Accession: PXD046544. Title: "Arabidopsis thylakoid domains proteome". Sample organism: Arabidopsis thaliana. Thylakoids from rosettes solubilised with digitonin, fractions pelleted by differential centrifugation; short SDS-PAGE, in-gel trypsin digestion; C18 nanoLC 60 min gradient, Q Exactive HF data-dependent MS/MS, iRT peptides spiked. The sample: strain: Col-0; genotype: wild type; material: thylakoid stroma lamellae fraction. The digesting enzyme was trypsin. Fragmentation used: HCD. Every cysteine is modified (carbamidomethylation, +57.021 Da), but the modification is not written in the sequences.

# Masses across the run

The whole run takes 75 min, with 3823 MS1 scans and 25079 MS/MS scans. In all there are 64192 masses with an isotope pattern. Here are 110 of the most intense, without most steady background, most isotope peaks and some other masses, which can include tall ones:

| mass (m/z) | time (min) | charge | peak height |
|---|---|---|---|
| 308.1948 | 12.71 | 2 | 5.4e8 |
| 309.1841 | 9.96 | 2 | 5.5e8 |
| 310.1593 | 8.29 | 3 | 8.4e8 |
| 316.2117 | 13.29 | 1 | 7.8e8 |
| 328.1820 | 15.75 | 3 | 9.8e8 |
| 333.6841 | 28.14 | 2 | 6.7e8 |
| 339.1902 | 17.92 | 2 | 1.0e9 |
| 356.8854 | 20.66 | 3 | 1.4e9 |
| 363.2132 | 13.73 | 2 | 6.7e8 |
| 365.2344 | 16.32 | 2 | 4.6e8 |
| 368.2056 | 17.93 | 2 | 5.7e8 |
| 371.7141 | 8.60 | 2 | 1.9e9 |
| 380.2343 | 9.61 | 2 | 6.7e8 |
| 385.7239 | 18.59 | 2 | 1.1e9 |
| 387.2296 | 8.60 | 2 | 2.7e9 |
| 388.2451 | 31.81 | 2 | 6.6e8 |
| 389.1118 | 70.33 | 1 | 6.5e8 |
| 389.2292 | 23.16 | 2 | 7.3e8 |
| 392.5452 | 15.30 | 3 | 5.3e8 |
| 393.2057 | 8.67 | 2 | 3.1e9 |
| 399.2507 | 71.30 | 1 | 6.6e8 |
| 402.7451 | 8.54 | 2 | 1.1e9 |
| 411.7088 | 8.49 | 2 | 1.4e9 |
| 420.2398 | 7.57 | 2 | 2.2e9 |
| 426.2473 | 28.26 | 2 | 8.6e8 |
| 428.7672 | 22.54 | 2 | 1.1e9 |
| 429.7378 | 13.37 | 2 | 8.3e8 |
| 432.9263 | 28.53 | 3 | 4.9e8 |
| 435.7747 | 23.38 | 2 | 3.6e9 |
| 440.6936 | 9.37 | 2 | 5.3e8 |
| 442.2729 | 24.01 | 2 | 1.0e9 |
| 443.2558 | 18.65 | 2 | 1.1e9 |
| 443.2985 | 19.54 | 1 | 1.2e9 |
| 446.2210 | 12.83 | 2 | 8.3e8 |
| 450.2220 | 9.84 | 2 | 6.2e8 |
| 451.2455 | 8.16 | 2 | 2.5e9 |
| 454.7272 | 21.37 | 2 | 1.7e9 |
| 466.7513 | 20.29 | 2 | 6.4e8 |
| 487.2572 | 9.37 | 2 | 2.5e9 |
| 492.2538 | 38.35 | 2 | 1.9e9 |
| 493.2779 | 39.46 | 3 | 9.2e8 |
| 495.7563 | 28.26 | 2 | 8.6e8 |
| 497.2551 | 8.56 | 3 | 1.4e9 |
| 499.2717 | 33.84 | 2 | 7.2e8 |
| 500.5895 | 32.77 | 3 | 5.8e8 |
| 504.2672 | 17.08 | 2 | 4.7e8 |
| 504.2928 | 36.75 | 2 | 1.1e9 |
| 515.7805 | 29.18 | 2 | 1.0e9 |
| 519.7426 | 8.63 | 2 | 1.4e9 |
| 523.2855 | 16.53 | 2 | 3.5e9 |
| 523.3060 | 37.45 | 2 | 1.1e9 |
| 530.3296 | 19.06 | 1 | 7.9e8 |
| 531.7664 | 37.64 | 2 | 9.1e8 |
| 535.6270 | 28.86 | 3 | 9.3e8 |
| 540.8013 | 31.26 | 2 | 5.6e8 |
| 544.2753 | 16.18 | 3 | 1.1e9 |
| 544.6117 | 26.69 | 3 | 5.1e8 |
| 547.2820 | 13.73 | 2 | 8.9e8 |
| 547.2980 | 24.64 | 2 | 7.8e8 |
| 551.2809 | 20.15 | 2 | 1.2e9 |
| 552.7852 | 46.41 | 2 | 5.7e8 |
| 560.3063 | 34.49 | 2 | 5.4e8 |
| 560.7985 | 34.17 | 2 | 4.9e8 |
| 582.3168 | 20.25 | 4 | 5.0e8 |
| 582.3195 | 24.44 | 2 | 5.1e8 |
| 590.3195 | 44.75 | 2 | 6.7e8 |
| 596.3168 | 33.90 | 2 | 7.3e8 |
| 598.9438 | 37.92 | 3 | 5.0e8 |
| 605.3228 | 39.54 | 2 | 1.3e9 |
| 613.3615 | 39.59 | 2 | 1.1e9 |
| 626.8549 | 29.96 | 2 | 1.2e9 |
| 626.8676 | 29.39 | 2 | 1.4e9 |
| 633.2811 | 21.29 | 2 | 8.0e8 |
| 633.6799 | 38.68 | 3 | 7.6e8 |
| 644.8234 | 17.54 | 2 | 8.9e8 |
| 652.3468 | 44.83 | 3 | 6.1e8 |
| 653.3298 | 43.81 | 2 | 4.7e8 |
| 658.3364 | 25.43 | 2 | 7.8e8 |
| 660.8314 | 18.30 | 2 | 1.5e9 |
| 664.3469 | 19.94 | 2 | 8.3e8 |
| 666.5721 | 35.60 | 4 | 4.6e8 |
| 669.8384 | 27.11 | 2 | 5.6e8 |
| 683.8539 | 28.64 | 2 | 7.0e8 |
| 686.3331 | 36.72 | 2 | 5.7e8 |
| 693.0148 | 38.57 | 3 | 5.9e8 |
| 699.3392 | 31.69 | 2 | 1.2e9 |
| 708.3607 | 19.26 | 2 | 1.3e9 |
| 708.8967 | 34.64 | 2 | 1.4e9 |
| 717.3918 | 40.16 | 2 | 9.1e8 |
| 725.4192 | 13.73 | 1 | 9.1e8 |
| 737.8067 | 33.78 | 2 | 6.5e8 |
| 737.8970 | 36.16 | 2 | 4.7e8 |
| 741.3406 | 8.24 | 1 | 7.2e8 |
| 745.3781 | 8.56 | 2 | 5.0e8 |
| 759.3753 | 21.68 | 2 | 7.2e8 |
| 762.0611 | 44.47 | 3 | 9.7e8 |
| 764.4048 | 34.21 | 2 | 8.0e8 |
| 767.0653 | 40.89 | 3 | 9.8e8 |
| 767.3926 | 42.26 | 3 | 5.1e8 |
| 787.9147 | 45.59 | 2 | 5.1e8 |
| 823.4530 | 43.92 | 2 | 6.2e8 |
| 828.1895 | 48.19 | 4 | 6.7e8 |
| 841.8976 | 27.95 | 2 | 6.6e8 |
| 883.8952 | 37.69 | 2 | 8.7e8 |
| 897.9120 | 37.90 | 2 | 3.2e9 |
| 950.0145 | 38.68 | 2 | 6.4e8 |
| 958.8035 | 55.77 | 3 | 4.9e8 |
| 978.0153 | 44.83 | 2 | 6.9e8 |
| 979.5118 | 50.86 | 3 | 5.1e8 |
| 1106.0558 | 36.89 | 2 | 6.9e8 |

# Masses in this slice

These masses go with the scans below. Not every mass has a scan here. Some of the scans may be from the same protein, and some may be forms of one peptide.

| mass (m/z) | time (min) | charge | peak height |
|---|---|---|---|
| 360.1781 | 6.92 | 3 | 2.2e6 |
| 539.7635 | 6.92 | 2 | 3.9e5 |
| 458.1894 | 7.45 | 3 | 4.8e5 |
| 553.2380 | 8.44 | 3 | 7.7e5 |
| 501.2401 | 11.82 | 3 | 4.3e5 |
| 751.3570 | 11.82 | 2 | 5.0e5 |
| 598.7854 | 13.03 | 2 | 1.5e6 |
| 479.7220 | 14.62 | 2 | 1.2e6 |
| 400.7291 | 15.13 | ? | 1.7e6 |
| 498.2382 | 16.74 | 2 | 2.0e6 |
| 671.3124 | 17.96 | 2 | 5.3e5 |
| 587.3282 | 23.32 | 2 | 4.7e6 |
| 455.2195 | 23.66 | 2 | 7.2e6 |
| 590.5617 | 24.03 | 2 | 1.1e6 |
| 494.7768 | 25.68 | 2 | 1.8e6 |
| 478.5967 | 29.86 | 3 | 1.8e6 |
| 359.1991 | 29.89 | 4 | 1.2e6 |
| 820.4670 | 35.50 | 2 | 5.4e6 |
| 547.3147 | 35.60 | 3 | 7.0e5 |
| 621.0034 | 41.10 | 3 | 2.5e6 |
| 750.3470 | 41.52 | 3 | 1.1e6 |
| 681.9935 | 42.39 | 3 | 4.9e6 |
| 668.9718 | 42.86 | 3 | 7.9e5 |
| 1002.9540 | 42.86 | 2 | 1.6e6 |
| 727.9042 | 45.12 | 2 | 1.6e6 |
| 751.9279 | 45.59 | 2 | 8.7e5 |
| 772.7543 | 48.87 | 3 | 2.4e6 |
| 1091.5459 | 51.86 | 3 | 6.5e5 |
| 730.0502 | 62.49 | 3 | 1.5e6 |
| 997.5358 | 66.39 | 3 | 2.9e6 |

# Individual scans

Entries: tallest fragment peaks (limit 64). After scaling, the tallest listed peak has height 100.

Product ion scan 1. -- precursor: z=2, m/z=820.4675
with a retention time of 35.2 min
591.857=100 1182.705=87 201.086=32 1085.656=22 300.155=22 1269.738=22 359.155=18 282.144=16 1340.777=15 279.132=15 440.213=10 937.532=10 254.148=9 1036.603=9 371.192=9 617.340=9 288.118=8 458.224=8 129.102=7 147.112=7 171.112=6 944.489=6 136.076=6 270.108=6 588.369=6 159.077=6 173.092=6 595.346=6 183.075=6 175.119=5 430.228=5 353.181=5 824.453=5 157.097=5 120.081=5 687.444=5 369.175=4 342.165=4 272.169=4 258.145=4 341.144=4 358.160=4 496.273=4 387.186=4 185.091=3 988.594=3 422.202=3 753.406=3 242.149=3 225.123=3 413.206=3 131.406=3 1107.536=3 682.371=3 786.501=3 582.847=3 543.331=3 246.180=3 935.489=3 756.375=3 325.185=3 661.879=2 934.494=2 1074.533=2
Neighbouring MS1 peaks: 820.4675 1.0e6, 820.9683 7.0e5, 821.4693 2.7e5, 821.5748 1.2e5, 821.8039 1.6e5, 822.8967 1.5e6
Peptide matches:
1) EAVASPPTTVVSAALVK (almost certain)
Annotated peaks: [(129.102, "y1-H2O"), (147.112, "y1"), (157.097, "int(SP-CO)"), (159.077, "int(AS)"), (171.112, "int(AV)"), (173.092, "a2"), (183.075, "b2-H2O"), (185.091, "int(SP)"), (201.086, "b2"), (242.149, "int(AVA)"), (246.180, "y2"), (258.145, "int(VAS)"), (282.144, "b3-H2O"), (300.155, "b3"), (353.181, "b4-H2O"), (371.192, "b4"), (430.228, "a5"), (440.213, "b5-H2O"), (458.224, "b5"), (496.273, "int(PPTTV)"), (543.331, "y11²⁺"), (582.847, "y12-H2O²⁺"), (588.369, "y6"), (591.857, "y12²⁺"), (595.346, "int(PPTTVV)"), (661.879, "y14-H2O²⁺"), (687.444, "y7"), (786.501, "y8"), (935.489, "b10-H2O"), (988.594, "y10"), (1085.656, "y11"), (1182.705, "y12"), (1269.738, "y13"), (1340.777, "y14")]

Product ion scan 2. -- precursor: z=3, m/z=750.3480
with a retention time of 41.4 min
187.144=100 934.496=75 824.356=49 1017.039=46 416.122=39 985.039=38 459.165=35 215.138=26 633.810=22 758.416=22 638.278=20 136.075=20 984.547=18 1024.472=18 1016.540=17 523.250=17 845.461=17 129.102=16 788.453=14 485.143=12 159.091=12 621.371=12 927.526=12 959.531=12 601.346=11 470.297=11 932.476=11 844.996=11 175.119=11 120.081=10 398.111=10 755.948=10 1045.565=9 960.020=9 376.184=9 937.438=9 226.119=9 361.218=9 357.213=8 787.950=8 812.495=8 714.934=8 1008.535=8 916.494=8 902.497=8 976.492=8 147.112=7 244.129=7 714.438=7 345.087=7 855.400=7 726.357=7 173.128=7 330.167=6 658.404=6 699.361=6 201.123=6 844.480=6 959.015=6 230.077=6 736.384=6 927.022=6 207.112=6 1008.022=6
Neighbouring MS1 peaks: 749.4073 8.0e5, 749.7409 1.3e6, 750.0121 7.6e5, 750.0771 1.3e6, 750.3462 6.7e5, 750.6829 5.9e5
Peptide matches:
1) DKLINDYNTM[Oxidation]SIWDFNDK selected as M+1 (almost certain)
Annotated peaks: [(120.081, "immonium F"), (129.102, "y1-H2O"), (136.075, "immonium Y"), (147.112, "y1"), (159.091, "immonium W"), (226.119, "b2-H2O"), (244.129, "b2"), (357.213, "b3"), (376.184, "y3"), (470.297, "b4"), (523.250, "y4"), (638.278, "y5"), (699.361, "b6"), (824.356, "y6"), (937.438, "y7"), (1024.472, "y8")]

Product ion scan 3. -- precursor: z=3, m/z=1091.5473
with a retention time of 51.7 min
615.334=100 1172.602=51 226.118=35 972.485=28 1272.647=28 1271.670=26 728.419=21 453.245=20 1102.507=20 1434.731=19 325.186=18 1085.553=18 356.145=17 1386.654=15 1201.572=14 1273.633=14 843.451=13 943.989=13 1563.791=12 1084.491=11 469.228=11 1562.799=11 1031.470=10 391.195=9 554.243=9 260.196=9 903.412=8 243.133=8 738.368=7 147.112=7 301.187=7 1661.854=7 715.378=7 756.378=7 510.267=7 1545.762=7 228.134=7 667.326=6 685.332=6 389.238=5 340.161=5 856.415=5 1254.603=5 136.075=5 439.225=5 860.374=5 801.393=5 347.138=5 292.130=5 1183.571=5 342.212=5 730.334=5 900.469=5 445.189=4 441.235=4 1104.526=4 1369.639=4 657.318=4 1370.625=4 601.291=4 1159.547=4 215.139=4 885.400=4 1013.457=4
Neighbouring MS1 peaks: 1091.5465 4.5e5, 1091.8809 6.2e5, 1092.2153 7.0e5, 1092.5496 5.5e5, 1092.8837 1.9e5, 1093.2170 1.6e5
Peptide matches:
1) ELVDDLAM[Oxidation]QAVANPQVQYVSIEDIPEEIK (almost certain)
Annotated peaks: [(136.075, "immonium Y"), (147.112, "y1"), (215.139, "a2"), (226.118, "int(PQ)"), (228.134, "int(QV)"), (243.133, "b2"), (260.196, "y2"), (292.130, "int(QY)"), (325.186, "int(PQV)"), (340.161, "int(NPQ)"), (347.138, "int(AM[Oxidation]Q)"), (356.145, "int(PEE)"), (389.238, "y3"), (391.195, "int(VQY)"), (439.225, "int(NPQV)"), (445.189, "int(SIED)"), (453.245, "int(PQVQ)"), (469.228, "int(IPEE)"), (554.243, "b5-H2O"), (615.334, "y5"), (667.326, "b6-H2O"), (685.332, "b6"), (715.378, "int(PQVQYV)"), (728.419, "y6"), (738.368, "b7-H2O"), (756.378, "b7"), (843.451, "y7"), (885.400, "b8-H2O"), (903.412, "b8"), (943.989, "y16²⁺"), (972.485, "y8"), (1013.457, "b9-H2O"), (1031.470, "b9"), (1084.491, "b10-H2O"), (1102.507, "b10"), (1172.602, "y10"), (1183.571, "b11-H2O"), (1201.572, "b11"), (1254.603, "b12-H2O"), (1271.670, "y11"), (1369.639, "b13-NH3"), (1386.654, "b13"), (1434.731, "y12"), (1545.762, "y13-NH3"), (1562.799, "y13"), (1563.791, "y28-NH3²⁺"), (1661.854, "y14")]

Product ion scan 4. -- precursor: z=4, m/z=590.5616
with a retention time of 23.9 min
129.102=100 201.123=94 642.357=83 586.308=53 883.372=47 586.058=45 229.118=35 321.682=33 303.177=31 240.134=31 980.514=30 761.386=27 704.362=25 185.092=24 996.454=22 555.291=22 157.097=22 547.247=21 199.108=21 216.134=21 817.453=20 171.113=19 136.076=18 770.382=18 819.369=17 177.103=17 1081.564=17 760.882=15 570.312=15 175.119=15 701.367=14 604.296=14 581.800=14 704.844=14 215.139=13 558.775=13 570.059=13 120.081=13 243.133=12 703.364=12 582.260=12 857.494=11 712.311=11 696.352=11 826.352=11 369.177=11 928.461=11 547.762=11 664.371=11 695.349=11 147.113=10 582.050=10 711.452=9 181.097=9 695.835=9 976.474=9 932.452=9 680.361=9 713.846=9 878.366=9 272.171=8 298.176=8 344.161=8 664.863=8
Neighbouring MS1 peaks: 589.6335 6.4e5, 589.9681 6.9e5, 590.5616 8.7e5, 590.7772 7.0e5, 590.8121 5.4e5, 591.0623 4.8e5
Peptide matches:
1) EKEIEM[Oxidation]QKEDLLSKPEQIR (about even)
Annotated peaks: [(175.119, "y1"), (185.092, "b3-H2O²⁺"), (240.134, "b2-H2O"), (321.682, "y5²⁺"), (369.177, "b3-H2O"), (586.058, "precursor-H2O⁴⁺"), (586.308, "precursor-NH3⁴⁺"), (642.357, "y5"), (664.371, "y11²⁺"), (701.367, "y17³⁺"), (857.494, "y7")]

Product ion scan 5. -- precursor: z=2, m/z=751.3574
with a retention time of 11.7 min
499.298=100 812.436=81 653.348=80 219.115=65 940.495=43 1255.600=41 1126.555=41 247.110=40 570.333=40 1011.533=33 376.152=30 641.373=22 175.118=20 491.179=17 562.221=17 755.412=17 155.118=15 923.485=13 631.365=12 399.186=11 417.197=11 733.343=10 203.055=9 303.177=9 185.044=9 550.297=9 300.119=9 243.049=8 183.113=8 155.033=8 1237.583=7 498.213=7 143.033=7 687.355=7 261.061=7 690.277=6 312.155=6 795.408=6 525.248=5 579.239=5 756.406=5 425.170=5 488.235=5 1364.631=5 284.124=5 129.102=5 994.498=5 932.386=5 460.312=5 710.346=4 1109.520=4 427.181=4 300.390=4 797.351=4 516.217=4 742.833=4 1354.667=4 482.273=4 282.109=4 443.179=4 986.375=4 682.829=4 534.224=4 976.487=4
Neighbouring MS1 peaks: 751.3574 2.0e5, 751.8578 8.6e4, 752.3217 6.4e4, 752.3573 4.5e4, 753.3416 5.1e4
Peptide matches:
1) M[Oxidation]VEDAQGNAAPVQR (almost certain)
Annotated peaks: [(175.118, "y1"), (183.113, "b2-CH4SO"), (219.115, "a2"), (247.110, "b2"), (303.177, "y2"), (312.155, "b3-CH4SO"), (376.152, "b3"), (427.181, "b4-CH4SO"), (482.273, "y4-NH3"), (491.179, "b4"), (499.298, "y4"), (534.224, "a5"), (562.221, "b5"), (570.333, "y5"), (641.373, "y6"), (690.277, "b6"), (742.833, "precursor-NH3²⁺"), (755.412, "y7"), (795.408, "y8-NH3"), (812.436, "y8"), (932.386, "b9"), (940.495, "y9"), (986.375, "b10-NH3"), (994.498, "y10-NH3"), (1011.533, "y10"), (1109.520, "y11-NH3"), (1126.555, "y11"), (1237.583, "y12-H2O"), (1255.600, "y12"), (1354.667, "y13")]

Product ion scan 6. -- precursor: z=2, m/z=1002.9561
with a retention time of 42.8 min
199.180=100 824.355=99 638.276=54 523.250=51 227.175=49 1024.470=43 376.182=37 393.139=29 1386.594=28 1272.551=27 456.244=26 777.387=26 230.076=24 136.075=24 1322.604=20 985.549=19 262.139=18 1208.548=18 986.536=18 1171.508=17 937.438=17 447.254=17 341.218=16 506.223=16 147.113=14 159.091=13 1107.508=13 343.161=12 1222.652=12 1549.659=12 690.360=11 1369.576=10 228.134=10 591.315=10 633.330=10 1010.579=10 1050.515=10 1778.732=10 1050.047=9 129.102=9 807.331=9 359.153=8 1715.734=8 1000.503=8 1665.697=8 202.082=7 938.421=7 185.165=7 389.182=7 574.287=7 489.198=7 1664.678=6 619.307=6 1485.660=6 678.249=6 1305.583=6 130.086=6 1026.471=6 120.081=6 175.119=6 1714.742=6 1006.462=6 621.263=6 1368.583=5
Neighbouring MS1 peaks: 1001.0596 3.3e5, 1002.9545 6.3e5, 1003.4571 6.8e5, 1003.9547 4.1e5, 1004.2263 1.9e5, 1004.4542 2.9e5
Peptide matches:
1) LINDYNTM[Oxidation]SIWDFNDK (almost certain)
Annotated peaks: [(120.081, "immonium F"), (129.102, "y1-H2O"), (130.086, "y1-NH3"), (136.075, "immonium Y"), (147.113, "y1"), (159.091, "immonium W"), (199.180, "a2"), (202.082, "int(ND-CO)"), (227.175, "b2"), (228.134, "int(IN)"), (230.076, "int(ND)"), (262.139, "y2"), (341.218, "b3"), (343.161, "int(IND)"), (359.153, "y3-NH3"), (376.182, "y3"), (393.139, "int(NDY)"), (456.244, "b4"), (506.223, "y4-NH3"), (523.250, "y4"), (591.315, "a5"), (619.307, "b5"), (638.276, "y5"), (807.331, "y6-NH3"), (824.355, "y6"), (937.438, "y7"), (1006.462, "y8-H2O"), (1024.470, "y8"), (1107.508, "y9-CH4SO"), (1171.508, "y9"), (1208.548, "y10-CH4SO"), (1272.551, "y10"), (1322.604, "y11-CH4SO"), (1368.583, "y11-H2O"), (1369.576, "y11-NH3"), (1386.594, "y11"), (1485.660, "y12-CH4SO"), (1549.659, "y12"), (1664.678, "y13"), (1778.732, "y14")]

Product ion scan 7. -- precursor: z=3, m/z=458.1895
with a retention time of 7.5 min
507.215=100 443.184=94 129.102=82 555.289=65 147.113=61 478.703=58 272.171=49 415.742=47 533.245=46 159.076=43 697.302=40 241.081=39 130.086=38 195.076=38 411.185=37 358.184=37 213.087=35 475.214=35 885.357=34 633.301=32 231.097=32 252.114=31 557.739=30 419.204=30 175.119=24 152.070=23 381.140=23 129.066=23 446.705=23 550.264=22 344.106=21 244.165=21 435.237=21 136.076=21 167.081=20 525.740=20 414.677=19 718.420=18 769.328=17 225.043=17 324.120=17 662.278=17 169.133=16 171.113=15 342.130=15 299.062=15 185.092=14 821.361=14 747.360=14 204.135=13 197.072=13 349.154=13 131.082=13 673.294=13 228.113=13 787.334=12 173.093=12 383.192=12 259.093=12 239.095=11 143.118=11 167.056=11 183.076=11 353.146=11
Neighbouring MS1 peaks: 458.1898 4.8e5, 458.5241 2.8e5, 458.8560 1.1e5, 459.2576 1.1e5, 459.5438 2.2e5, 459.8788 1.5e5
Peptide matches:
1) EETGAGMM[Oxidation]DCKK (almost certain)
Annotated peaks: [(129.102, "y1-H2O"), (130.086, "y1-NH3"), (147.113, "y1"), (231.097, "a2"), (241.081, "b2-H2O"), (259.093, "b2"), (342.130, "b3-H2O"), (349.154, "y5²⁺"), (411.185, "y7-CH4SO²⁺"), (414.677, "y6²⁺"), (435.237, "y3"), (443.184, "y7²⁺"), (446.705, "y8-CH4SO²⁺"), (475.214, "y9-CH4SO²⁺"), (478.703, "y8²⁺"), (507.215, "y9²⁺"), (525.740, "y10-CH4SO²⁺"), (533.245, "y4-NH3"), (550.264, "y4"), (557.739, "y10²⁺"), (633.301, "y5-CH4SO"), (697.302, "y5"), (821.361, "y7-CH4SO"), (885.357, "y7")]

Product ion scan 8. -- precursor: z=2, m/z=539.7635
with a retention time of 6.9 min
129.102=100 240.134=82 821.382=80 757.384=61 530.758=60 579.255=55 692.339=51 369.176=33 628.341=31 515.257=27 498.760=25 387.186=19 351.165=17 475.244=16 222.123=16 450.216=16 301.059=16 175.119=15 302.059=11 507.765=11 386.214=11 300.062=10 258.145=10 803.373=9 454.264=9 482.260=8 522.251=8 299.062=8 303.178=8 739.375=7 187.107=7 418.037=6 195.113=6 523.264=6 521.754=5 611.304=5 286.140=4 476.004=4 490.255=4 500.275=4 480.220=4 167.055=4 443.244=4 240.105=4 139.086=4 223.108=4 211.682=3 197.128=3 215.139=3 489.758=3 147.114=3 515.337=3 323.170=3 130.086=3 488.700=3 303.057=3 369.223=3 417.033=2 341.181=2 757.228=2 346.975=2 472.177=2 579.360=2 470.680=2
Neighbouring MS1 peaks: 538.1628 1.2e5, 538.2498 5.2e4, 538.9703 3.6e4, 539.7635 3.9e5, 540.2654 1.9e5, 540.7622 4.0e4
Peptide matches:
1) EKEIEM[Oxidation]QR (almost certain)
Annotated peaks: [(175.119, "y1"), (240.134, "b2-H2O"), (258.145, "b2"), (303.178, "y2"), (369.176, "b3-H2O"), (386.214, "y3-CH4SO"), (387.186, "b3"), (443.244, "y7-CH4SO²⁺"), (450.216, "y3"), (475.244, "y7²⁺"), (482.260, "b4-H2O"), (500.275, "b4"), (507.765, "precursor-CH4SO²⁺"), (515.257, "y4-CH4SO"), (530.758, "precursor-H2O²⁺"), (579.255, "y4"), (611.304, "b5-H2O"), (628.341, "y5-CH4SO"), (692.339, "y5"), (757.384, "y6-CH4SO"), (803.373, "y6-H2O"), (821.382, "y6")]

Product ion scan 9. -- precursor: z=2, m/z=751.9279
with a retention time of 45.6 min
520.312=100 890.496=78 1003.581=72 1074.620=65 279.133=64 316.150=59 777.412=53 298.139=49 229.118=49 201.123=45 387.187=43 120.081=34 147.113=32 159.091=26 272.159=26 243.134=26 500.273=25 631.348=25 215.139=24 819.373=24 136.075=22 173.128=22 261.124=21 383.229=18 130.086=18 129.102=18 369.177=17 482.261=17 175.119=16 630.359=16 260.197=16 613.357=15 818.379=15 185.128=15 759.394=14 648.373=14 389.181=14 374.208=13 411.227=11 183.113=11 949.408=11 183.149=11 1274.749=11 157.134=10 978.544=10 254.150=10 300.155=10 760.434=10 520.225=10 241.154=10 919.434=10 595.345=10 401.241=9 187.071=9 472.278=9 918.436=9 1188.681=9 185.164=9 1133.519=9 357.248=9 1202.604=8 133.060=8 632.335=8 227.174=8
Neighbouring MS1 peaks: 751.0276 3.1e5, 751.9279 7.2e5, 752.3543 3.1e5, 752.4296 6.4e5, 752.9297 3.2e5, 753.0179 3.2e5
Peptide matches:
1) LDSLALLEQPYIK (almost certain)
Annotated peaks: [(129.102, "y1-H2O"), (130.086, "y1-NH3"), (136.075, "immonium Y"), (147.113, "y1"), (157.134, "int(LA-CO)"), (185.128, "int(LA)"), (201.123, "a2"), (215.139, "int(LE-CO)"), (227.174, "int(LL)"), (229.118, "b2"), (243.134, "int(LE)"), (254.150, "int(SLA-H2O)"), (260.197, "y2"), (261.124, "int(PY)"), (272.159, "int(SLA)"), (298.139, "b3-H2O"), (316.150, "b3"), (374.208, "int(PYI)"), (387.187, "int(DSLA)"), (389.181, "int(QPY)"), (411.227, "b4-H2O"), (472.278, "a5"), (482.261, "b5-H2O"), (500.273, "b5"), (520.312, "y4"), (595.345, "b6-H2O"), (613.357, "b6"), (631.348, "y5-NH3"), (648.373, "y5"), (777.412, "y6"), (890.496, "y7"), (1003.581, "y8"), (1074.620, "y9")]

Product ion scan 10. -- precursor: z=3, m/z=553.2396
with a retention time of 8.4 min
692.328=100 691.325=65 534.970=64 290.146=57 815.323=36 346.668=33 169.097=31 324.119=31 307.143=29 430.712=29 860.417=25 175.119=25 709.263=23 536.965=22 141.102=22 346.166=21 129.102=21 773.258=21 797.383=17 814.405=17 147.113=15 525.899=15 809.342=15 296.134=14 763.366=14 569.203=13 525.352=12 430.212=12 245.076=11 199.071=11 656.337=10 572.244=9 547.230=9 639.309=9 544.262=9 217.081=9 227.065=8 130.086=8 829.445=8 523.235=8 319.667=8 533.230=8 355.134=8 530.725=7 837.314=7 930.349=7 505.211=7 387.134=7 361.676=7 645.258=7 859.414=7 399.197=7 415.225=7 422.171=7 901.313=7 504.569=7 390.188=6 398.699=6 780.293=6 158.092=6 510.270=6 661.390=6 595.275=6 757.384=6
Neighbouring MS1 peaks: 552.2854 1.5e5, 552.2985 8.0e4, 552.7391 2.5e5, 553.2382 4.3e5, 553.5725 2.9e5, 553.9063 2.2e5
Peptide matches:
1) QLREETGAGM[Oxidation]M[Oxidation]DCK (almost certain)
Annotated peaks: [(129.102, "y1-H2O"), (130.086, "y1-NH3"), (147.113, "y1"), (307.143, "y2"), (319.667, "b5-H2O²⁺"), (355.134, "y6-CH4SO²⁺"), (387.134, "y6²⁺"), (398.699, "b7-H2O²⁺"), (399.197, "b7-NH3²⁺"), (422.171, "y3"), (510.270, "b4-NH3"), (547.230, "precursor-H2O³⁺"), (569.203, "y4"), (639.309, "b5-NH3"), (656.337, "b5"), (709.263, "y6-CH4SO"), (757.384, "b6"), (773.258, "y6"), (797.383, "b7-NH3"), (814.405, "b7"), (901.313, "y8")]

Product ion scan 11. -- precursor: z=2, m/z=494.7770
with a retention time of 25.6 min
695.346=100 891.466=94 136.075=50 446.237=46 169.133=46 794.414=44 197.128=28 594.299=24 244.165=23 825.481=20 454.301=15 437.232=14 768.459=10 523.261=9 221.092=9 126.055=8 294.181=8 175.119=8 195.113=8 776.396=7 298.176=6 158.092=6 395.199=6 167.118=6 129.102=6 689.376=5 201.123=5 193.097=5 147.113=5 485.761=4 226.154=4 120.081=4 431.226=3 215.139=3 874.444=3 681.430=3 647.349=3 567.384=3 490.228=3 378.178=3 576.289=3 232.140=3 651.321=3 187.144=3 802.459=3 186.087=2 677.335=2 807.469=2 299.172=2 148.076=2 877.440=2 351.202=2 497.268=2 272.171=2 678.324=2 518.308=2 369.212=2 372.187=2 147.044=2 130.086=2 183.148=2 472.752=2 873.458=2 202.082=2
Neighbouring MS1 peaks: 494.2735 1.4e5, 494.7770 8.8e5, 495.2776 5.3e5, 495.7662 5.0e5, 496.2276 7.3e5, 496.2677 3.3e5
Peptide matches:
1) YGSNLPLPK (almost certain)
Annotated peaks: [(129.102, "y1-H2O"), (130.086, "y1-NH3"), (136.075, "immonium Y"), (147.113, "y1"), (193.097, "a2"), (221.092, "b2"), (226.154, "y2-H2O"), (244.165, "y2"), (372.187, "int(GSNL)"), (454.301, "y4"), (567.384, "y5"), (681.430, "y6"), (768.459, "y7"), (807.469, "y8-H2O"), (825.481, "y8")]

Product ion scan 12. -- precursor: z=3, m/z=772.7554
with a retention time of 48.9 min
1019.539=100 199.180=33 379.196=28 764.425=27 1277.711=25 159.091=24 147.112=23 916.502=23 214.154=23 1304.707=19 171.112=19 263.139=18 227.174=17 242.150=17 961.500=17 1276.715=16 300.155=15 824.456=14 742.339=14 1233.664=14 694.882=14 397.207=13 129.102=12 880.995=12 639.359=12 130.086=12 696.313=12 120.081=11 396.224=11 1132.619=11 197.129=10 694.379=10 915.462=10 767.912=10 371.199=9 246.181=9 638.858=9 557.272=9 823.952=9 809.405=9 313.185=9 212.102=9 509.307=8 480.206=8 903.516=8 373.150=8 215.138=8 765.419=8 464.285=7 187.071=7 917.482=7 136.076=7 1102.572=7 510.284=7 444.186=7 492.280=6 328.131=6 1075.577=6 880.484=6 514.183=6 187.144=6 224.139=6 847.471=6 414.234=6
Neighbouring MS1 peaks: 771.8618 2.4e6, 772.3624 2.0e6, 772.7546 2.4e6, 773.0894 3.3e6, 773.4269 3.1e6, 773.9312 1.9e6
Peptide matches:
1) LGEWALLEQPYIKDDSVLVK (highly likely)
Annotated peaks: [(129.102, "y1-H2O"), (130.086, "y1-NH3"), (136.076, "immonium Y"), (147.112, "y1"), (159.091, "immonium W"), (171.112, "b2"), (246.181, "y2"), (300.155, "b3"), (373.150, "int(GEW)"), (444.186, "int(GEWA)"), (557.272, "b5"), (638.858, "y11²⁺"), (639.359, "y11²⁺ isotope"), (694.379, "y12-NH3²⁺"), (694.882, "y12-NH3²⁺ isotope"), (765.419, "b7-H2O"), (823.952, "y14²⁺"), (824.456, "y14²⁺ isotope"), (880.484, "y15²⁺"), (903.516, "y8"), (1276.715, "y11")]

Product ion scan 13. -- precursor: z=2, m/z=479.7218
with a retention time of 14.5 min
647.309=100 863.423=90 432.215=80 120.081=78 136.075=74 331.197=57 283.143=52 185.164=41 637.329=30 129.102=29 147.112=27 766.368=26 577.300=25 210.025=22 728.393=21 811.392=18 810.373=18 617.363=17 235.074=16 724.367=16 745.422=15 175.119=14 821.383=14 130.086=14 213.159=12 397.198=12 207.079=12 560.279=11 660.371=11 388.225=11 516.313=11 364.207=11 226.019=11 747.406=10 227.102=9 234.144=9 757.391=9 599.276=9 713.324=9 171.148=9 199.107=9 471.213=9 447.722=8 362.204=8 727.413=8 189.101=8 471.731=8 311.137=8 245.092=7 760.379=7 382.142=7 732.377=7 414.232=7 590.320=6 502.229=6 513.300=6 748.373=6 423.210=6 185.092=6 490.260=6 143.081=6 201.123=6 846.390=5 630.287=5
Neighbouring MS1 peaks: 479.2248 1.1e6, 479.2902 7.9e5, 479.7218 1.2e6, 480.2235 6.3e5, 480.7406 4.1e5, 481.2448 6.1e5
Peptide matches:
1) M[Oxidation]SFVM[Oxidation]PSK (almost certain)
Annotated peaks: [(120.081, "immonium F"), (129.102, "y1-H2O"), (130.086, "y1-NH3"), (147.112, "y1"), (207.079, "a2"), (234.144, "y2"), (235.074, "b2"), (331.197, "y3"), (382.142, "b3"), (397.198, "y7-H2O²⁺"), (414.232, "y4-CH4SO"), (447.722, "precursor-CH4SO²⁺"), (513.300, "y5-CH4SO"), (577.300, "y5"), (660.371, "y6-CH4SO"), (724.367, "y6"), (747.406, "y7-CH4SO"), (811.392, "y7")]

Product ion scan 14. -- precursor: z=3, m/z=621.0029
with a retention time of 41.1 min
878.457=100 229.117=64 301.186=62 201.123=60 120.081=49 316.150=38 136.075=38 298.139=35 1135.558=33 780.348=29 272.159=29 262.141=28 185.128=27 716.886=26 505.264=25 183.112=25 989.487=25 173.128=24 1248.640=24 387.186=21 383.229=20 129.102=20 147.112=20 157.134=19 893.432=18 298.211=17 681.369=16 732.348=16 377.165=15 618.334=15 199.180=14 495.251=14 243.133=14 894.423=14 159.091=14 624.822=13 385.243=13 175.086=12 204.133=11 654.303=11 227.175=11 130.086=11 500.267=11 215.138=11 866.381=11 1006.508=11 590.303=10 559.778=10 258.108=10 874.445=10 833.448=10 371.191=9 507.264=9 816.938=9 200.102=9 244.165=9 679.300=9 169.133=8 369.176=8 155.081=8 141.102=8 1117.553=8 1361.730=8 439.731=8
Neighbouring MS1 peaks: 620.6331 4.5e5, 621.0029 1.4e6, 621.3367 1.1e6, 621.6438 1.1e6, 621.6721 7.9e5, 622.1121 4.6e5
Against scan 9, the neutral mass is about 358.15 Da heavier. The peaks in common include scan 9's b2, b3, b5 and y1. Moved by the same mass: that scan's y2 to 618.334 (y5 here), y4 to 878.457 (y7 here), y5 to 1006.508 (y8 here), y6 to 1135.558 (y9 here), y7 to 1248.640 (y10 here).
Peptide matches:
1) LDSLALLEQPYIKDDK (almost certain)
Annotated peaks: [(129.102, "y1-H2O"), (130.086, "y1-NH3"), (136.075, "immonium Y"), (147.112, "y1"), (157.134, "int(LA-CO)"), (185.128, "int(LA)"), (199.180, "int(LL-CO)"), (201.123, "a2"), (215.138, "int(LE-CO)"), (227.175, "int(LL)"), (229.117, "b2"), (243.133, "int(LE)"), (258.108, "int(EQ)"), (262.141, "y2"), (272.159, "int(SLA)"), (298.139, "b3-H2O"), (298.211, "int(LAL)"), (316.150, "b3"), (371.191, "int(LEQ)"), (377.165, "y3"), (385.243, "int(SLAL)"), (387.186, "int(DSLA)"), (439.731, "y7²⁺"), (495.251, "y8-NH3²⁺"), (500.267, "b5"), (505.264, "y4"), (559.778, "y9-NH3²⁺"), (618.334, "y5"), (624.822, "y10²⁺"), (681.369, "y11²⁺"), (716.886, "y12²⁺"), (732.348, "int(PYIKDD)"), (816.938, "y14²⁺"), (874.445, "y15²⁺"), (878.457, "y7"), (989.487, "y8-NH3"), (1006.508, "y8"), (1117.553, "y9-H2O"), (1135.558, "y9"), (1248.640, "y10"), (1361.730, "y11")]

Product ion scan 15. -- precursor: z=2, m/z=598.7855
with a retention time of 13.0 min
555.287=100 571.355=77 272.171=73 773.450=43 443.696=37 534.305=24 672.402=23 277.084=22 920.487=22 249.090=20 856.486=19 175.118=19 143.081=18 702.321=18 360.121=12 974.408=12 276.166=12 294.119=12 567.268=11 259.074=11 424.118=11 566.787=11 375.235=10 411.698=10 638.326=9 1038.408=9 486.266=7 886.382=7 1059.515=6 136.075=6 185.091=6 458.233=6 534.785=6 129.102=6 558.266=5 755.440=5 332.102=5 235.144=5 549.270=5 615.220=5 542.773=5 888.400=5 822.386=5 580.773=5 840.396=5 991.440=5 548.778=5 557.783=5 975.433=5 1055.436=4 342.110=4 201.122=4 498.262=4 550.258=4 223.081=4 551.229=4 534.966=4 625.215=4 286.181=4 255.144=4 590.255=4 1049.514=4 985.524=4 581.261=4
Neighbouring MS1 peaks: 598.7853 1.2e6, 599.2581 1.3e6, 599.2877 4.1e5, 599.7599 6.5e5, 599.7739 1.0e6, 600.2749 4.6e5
Peptide matches:
1) M[Oxidation]EM[Oxidation]TTPVVTR (almost certain)
Annotated peaks: [(175.118, "y1"), (249.090, "a2"), (259.074, "b2-H2O"), (276.166, "y2"), (277.084, "b2"), (286.181, "y5²⁺"), (360.121, "b3-CH4SO"), (375.235, "y3"), (424.118, "b3"), (566.787, "precursor-CH4SO²⁺"), (571.355, "y5"), (672.402, "y6"), (755.440, "y7-H2O"), (773.450, "y7"), (856.486, "y8-CH4SO"), (920.487, "y8"), (985.524, "y9-CH4SO")]

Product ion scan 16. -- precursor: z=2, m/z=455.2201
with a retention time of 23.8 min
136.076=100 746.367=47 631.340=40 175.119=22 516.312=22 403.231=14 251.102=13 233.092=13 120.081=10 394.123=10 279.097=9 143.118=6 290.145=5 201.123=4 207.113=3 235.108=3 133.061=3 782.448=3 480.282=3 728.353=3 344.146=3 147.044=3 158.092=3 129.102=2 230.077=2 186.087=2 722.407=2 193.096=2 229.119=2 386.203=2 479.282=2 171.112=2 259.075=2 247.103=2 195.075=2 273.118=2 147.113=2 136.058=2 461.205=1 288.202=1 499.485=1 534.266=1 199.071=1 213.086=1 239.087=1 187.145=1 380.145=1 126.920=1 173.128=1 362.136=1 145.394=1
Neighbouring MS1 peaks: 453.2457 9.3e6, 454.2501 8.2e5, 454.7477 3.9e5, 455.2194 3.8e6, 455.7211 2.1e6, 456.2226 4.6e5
Peptide matches:
1) YDLDDLR (more likely than not)
2) YDDLDLR (less likely)
Annotated peaks, taking the likeliest candidate: [(136.076, "immonium Y"), (158.092, "y1-NH3"), (175.119, "y1"), (201.123, "int(DL-CO)"), (229.119, "int(DL)"), (251.102, "a2"), (279.097, "b2"), (288.202, "y2"), (344.146, "int(DLD)"), (386.203, "y3-NH3"), (403.231, "y3"), (631.340, "y5"), (728.353, "y6-H2O"), (746.367, "y6")]

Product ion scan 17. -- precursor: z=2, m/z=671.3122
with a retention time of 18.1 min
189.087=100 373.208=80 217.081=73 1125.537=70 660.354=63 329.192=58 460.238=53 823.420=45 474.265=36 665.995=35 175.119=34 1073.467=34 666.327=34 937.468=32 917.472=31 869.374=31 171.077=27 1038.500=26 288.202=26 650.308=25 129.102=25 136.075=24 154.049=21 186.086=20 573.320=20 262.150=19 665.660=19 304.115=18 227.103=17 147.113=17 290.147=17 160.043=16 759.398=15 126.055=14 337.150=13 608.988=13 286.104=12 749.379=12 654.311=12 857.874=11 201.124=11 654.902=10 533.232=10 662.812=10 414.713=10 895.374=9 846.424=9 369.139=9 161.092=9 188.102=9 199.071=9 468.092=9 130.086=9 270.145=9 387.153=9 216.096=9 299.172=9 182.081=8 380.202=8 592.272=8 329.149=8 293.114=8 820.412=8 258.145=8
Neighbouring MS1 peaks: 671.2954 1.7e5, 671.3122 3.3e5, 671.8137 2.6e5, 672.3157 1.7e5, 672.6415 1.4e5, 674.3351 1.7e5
Peptide matches:
1) SESTNYSLSPEK (almost certain)
Annotated peaks: [(129.102, "y1-H2O"), (130.086, "y1-NH3"), (136.075, "immonium Y"), (147.113, "y1"), (188.102, "int(TN-CO)"), (189.087, "a2"), (199.071, "b2-H2O"), (201.124, "int(SL)"), (216.096, "int(TN)"), (217.081, "b2"), (227.103, "int(PE)"), (258.145, "y2-H2O"), (286.104, "b3-H2O"), (304.115, "b3"), (373.208, "y3"), (387.153, "b4-H2O"), (460.238, "y4"), (573.320, "y5"), (660.354, "y6"), (823.420, "y7"), (937.468, "y8"), (1038.500, "y9"), (1125.537, "y10")]

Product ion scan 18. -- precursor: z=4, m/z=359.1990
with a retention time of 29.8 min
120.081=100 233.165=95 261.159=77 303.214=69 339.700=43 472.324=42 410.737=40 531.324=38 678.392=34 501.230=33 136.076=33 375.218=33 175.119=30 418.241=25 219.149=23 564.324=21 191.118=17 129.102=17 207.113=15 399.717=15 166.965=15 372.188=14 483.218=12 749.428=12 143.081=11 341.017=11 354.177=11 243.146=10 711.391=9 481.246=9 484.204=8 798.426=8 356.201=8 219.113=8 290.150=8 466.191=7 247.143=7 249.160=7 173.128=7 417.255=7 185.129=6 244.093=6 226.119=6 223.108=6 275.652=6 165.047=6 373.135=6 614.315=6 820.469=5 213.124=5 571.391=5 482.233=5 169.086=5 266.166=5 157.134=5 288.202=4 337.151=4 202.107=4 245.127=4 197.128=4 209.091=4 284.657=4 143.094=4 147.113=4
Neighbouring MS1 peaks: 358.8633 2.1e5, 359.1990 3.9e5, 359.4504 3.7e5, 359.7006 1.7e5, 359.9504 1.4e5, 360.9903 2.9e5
Peptide matches:
1) KNEEIAAFLDKR (almost certain)
Annotated peaks: [(120.081, "immonium F"), (143.081, "int(AA)"), (157.134, "int(IA-CO)"), (175.119, "y1"), (185.129, "int(IA)"), (191.118, "int(AF-CO)"), (219.113, "int(AF)"), (226.119, "b2-NH3"), (233.165, "int(FL-CO)"), (243.146, "b2"), (244.093, "int(NE)"), (261.159, "int(FL)"), (266.166, "y4²⁺"), (290.150, "int(AAF)"), (303.214, "y2"), (339.700, "y5²⁺"), (354.177, "b3-H2O"), (372.188, "b3"), (373.135, "int(NEE)"), (375.218, "y6²⁺"), (410.737, "y7²⁺"), (418.241, "y3"), (483.218, "b4-H2O"), (484.204, "b4-NH3"), (501.230, "b4"), (531.324, "y4"), (614.315, "b5"), (678.392, "y5"), (749.428, "y6"), (820.469, "y7")]

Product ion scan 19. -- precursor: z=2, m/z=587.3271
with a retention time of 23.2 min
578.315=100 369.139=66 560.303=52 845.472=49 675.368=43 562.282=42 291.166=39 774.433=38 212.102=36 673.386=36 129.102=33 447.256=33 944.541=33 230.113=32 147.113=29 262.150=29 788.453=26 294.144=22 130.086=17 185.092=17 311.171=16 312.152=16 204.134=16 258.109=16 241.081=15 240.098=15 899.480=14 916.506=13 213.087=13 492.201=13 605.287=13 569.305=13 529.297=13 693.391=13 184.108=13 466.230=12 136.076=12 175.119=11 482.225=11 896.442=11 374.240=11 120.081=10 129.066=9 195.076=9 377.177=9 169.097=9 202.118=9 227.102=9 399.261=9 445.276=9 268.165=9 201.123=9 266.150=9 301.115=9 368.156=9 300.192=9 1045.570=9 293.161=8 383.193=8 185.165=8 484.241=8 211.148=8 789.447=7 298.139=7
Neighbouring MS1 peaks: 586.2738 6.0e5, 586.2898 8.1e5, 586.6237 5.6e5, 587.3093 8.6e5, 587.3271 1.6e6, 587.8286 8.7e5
Peptide matches:
1) QTVATLGENIK (almost certain)
Annotated peaks: [(129.102, "y1-H2O"), (130.086, "y1-NH3"), (147.113, "y1"), (201.123, "int(TV)"), (202.118, "a2"), (212.102, "b2-H2O"), (213.087, "b2-NH3"), (230.113, "b2"), (301.115, "int(GEN)"), (311.171, "b3-H2O"), (312.152, "b3-NH3"), (374.240, "y3"), (383.193, "b4-NH3"), (484.241, "b5-NH3"), (560.303, "y5"), (578.315, "precursor-H2O²⁺"), (673.386, "y6"), (774.433, "y7"), (845.472, "y8"), (896.442, "b9-H2O"), (944.541, "y9")]
Another precursor seems to contribute: KPGLPEAPTNM[Oxidation]LDDSR [z=3] - y1 175.119, y2 262.150, y3 377.177, y4 492.201, y5 605.287, b7 693.391

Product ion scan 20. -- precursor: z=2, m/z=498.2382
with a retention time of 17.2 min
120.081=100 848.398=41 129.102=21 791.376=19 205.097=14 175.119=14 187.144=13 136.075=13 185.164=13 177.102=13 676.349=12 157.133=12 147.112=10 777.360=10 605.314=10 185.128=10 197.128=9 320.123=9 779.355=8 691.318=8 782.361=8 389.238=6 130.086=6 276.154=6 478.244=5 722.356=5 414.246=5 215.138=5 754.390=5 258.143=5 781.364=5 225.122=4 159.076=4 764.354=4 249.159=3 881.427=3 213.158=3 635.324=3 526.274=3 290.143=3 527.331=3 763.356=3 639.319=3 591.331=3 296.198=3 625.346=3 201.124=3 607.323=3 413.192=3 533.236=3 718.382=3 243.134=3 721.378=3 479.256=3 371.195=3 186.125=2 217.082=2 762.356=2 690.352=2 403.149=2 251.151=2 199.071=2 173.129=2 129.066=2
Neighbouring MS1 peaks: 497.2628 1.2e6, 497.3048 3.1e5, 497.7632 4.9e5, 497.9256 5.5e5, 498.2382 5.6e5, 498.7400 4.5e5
Peptide matches:
1) FGDASEIEK (almost certain)
Annotated peaks: [(120.081, "immonium F"), (129.102, "y1-H2O"), (130.086, "y1-NH3"), (147.112, "y1"), (159.076, "int(AS)"), (177.102, "a2"), (199.071, "int(SE-H2O)"), (205.097, "b2"), (215.138, "int(EI-CO)"), (217.082, "int(SE)"), (225.122, "int(EI-H2O)"), (243.134, "int(EI)"), (258.143, "y2-H2O"), (276.154, "y2"), (320.123, "b3"), (389.238, "y3"), (605.314, "y5"), (676.349, "y6"), (791.376, "y7"), (848.398, "y8")]

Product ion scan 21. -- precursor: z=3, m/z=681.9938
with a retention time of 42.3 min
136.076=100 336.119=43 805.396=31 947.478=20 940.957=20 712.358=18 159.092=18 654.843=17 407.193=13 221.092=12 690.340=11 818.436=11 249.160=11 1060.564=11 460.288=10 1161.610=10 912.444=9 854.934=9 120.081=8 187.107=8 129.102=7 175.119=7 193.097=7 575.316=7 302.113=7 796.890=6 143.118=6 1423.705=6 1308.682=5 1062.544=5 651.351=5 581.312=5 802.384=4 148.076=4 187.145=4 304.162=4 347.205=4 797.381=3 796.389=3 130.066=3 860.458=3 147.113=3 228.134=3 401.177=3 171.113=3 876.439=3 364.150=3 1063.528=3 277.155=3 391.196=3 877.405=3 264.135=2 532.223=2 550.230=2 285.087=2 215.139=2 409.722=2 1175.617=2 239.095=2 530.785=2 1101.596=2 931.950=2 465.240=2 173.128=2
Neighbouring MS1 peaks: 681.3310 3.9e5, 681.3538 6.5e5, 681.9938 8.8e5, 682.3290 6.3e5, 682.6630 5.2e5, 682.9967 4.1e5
Peptide matches:
1) YGDVWDFTIEKDDIATR (almost certain)
Annotated peaks: [(120.081, "immonium F"), (136.076, "immonium Y"), (159.092, "immonium W"), (175.119, "y1"), (187.145, "int(TI-CO)"), (193.097, "a2"), (215.139, "int(TI)"), (221.092, "b2"), (302.113, "int(WD)"), (336.119, "b3"), (347.205, "y3"), (364.150, "int(DFT)"), (409.722, "y7²⁺"), (460.288, "y4"), (465.240, "y8-H2O²⁺"), (530.785, "y9²⁺"), (550.230, "int(WDFT)"), (575.316, "y5"), (581.312, "y10²⁺"), (654.843, "y11²⁺"), (690.340, "y6"), (712.358, "y12²⁺"), (796.389, "y13-H2O²⁺"), (796.890, "y13-NH3²⁺"), (805.396, "y13²⁺"), (818.436, "y7"), (854.934, "y14²⁺"), (912.444, "y15²⁺"), (931.950, "y16-H2O²⁺"), (940.957, "y16²⁺"), (947.478, "y8"), (1060.564, "y9"), (1161.610, "y10"), (1308.682, "y11"), (1423.705, "y12")]

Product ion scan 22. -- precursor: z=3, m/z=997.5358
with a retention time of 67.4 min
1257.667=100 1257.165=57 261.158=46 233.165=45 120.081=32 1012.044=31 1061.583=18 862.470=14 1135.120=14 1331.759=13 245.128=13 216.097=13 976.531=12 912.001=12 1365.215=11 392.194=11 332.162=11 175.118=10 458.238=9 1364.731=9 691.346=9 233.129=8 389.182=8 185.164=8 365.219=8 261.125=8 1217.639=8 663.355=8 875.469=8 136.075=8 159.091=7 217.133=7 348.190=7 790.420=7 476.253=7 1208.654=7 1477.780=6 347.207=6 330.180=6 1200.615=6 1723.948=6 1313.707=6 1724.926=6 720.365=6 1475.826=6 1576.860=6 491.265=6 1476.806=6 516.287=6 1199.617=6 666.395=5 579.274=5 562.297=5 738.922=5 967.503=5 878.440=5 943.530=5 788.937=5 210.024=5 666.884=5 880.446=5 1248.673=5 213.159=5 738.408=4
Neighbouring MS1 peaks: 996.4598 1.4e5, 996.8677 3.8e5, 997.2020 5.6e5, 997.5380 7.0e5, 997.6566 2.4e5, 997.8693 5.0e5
Peptide matches: unknown

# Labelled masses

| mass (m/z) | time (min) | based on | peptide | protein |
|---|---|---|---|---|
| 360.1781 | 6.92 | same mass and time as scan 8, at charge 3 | EKEIEM[Oxidation]QR | PETs |
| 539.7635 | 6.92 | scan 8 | EKEIEM[Oxidation]QR | PETs |
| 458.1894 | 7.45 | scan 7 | EETGAGMM[Oxidation]DCKK | PETs |
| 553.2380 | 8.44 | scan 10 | QLREETGAGM[Oxidation]M[Oxidation]DCK | PETs |
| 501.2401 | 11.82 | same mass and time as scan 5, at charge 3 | M[Oxidation]VEDAQGNAAPVQR | PAA2 |
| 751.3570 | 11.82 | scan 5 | M[Oxidation]VEDAQGNAAPVQR | PAA2 |
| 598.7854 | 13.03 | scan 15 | M[Oxidation]EM[Oxidation]TTPVVTR | At3g10130 |
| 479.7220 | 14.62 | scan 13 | M[Oxidation]SFVM[Oxidation]PSK | At3g10130 |
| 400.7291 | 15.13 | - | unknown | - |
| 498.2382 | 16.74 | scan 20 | FGDASEIEK | At4g33500 |
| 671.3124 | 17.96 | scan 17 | SESTNYSLSPEK | PAA2 |
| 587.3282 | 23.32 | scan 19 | QTVATLGENIK | PETs |
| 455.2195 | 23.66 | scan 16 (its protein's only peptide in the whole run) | YDLDDLR (uncertain) | F17A17.13, if the peptide is right (rests on one peptide) |
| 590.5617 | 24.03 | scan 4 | EKEIEM[Oxidation]QKEDLLSKPEQIR (only a guess) | PETs, if the peptide is right |
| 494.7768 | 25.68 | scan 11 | YGSNLPLPK | At3g10130 |
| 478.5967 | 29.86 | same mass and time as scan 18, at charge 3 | KNEEIAAFLDKR | PETs |
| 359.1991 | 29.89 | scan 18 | KNEEIAAFLDKR | PETs |
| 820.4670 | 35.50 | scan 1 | EAVASPPTTVVSAALVK | PETs |
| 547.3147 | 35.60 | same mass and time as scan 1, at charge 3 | EAVASPPTTVVSAALVK | PETs |
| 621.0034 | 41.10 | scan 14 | LDSLALLEQPYIKDDK | PETs |
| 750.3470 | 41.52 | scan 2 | DKLINDYNTM[Oxidation]SIWDFNDK selected as M+1 | PNSB5 |
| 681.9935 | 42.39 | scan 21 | YGDVWDFTIEKDDIATR | PNSB5 |
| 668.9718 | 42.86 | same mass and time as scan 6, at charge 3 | LINDYNTM[Oxidation]SIWDFNDK | PNSB5 |
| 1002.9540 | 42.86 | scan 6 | LINDYNTM[Oxidation]SIWDFNDK | PNSB5 |
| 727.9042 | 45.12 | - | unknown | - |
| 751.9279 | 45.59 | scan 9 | LDSLALLEQPYIK | PETs |
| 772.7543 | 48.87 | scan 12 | LGEWALLEQPYIKDDSVLVK | PETs |
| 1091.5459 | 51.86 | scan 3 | ELVDDLAM[Oxidation]QAVANPQVQYVSIEDIPEEIK | PETs |
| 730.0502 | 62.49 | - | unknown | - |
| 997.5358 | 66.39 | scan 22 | unknown | - |

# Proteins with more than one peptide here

- Scans 1, 3, 7, 8, 9, 10, 12, 14, 18 and 19: 10 peptides of Polyprotein of EF-Ts, chloroplastic (PETs, Q9SZD6). These scans cover residues 347-358, 526-539, 668-683, 747-763, 767-778, 845-873, 876-883, 906-925 and 930-940 of its 953 residues. Scan 4 may belong here too.
- Scans 2, 6 and 21: 3 peptides of Photosynthetic NDH subunit of subcomplex B 5, chloroplastic (PNSB5, Q9FG89). These scans cover residues 178-212 of its 212 residues.
- Scans 5 and 17: 2 peptides of Copper-transporting ATPase PAA2, chloroplastic (PAA2, B9DFX7). These scans cover residues 428-441 and 731-742 of its 883 residues.
- Scans 11, 13 and 15: 3 peptides of Heme-binding-like protein At3g10130, chloroplastic (At3g10130, Q9SR77). These scans cover residues 175-184 and 212-228 of its 309 residues.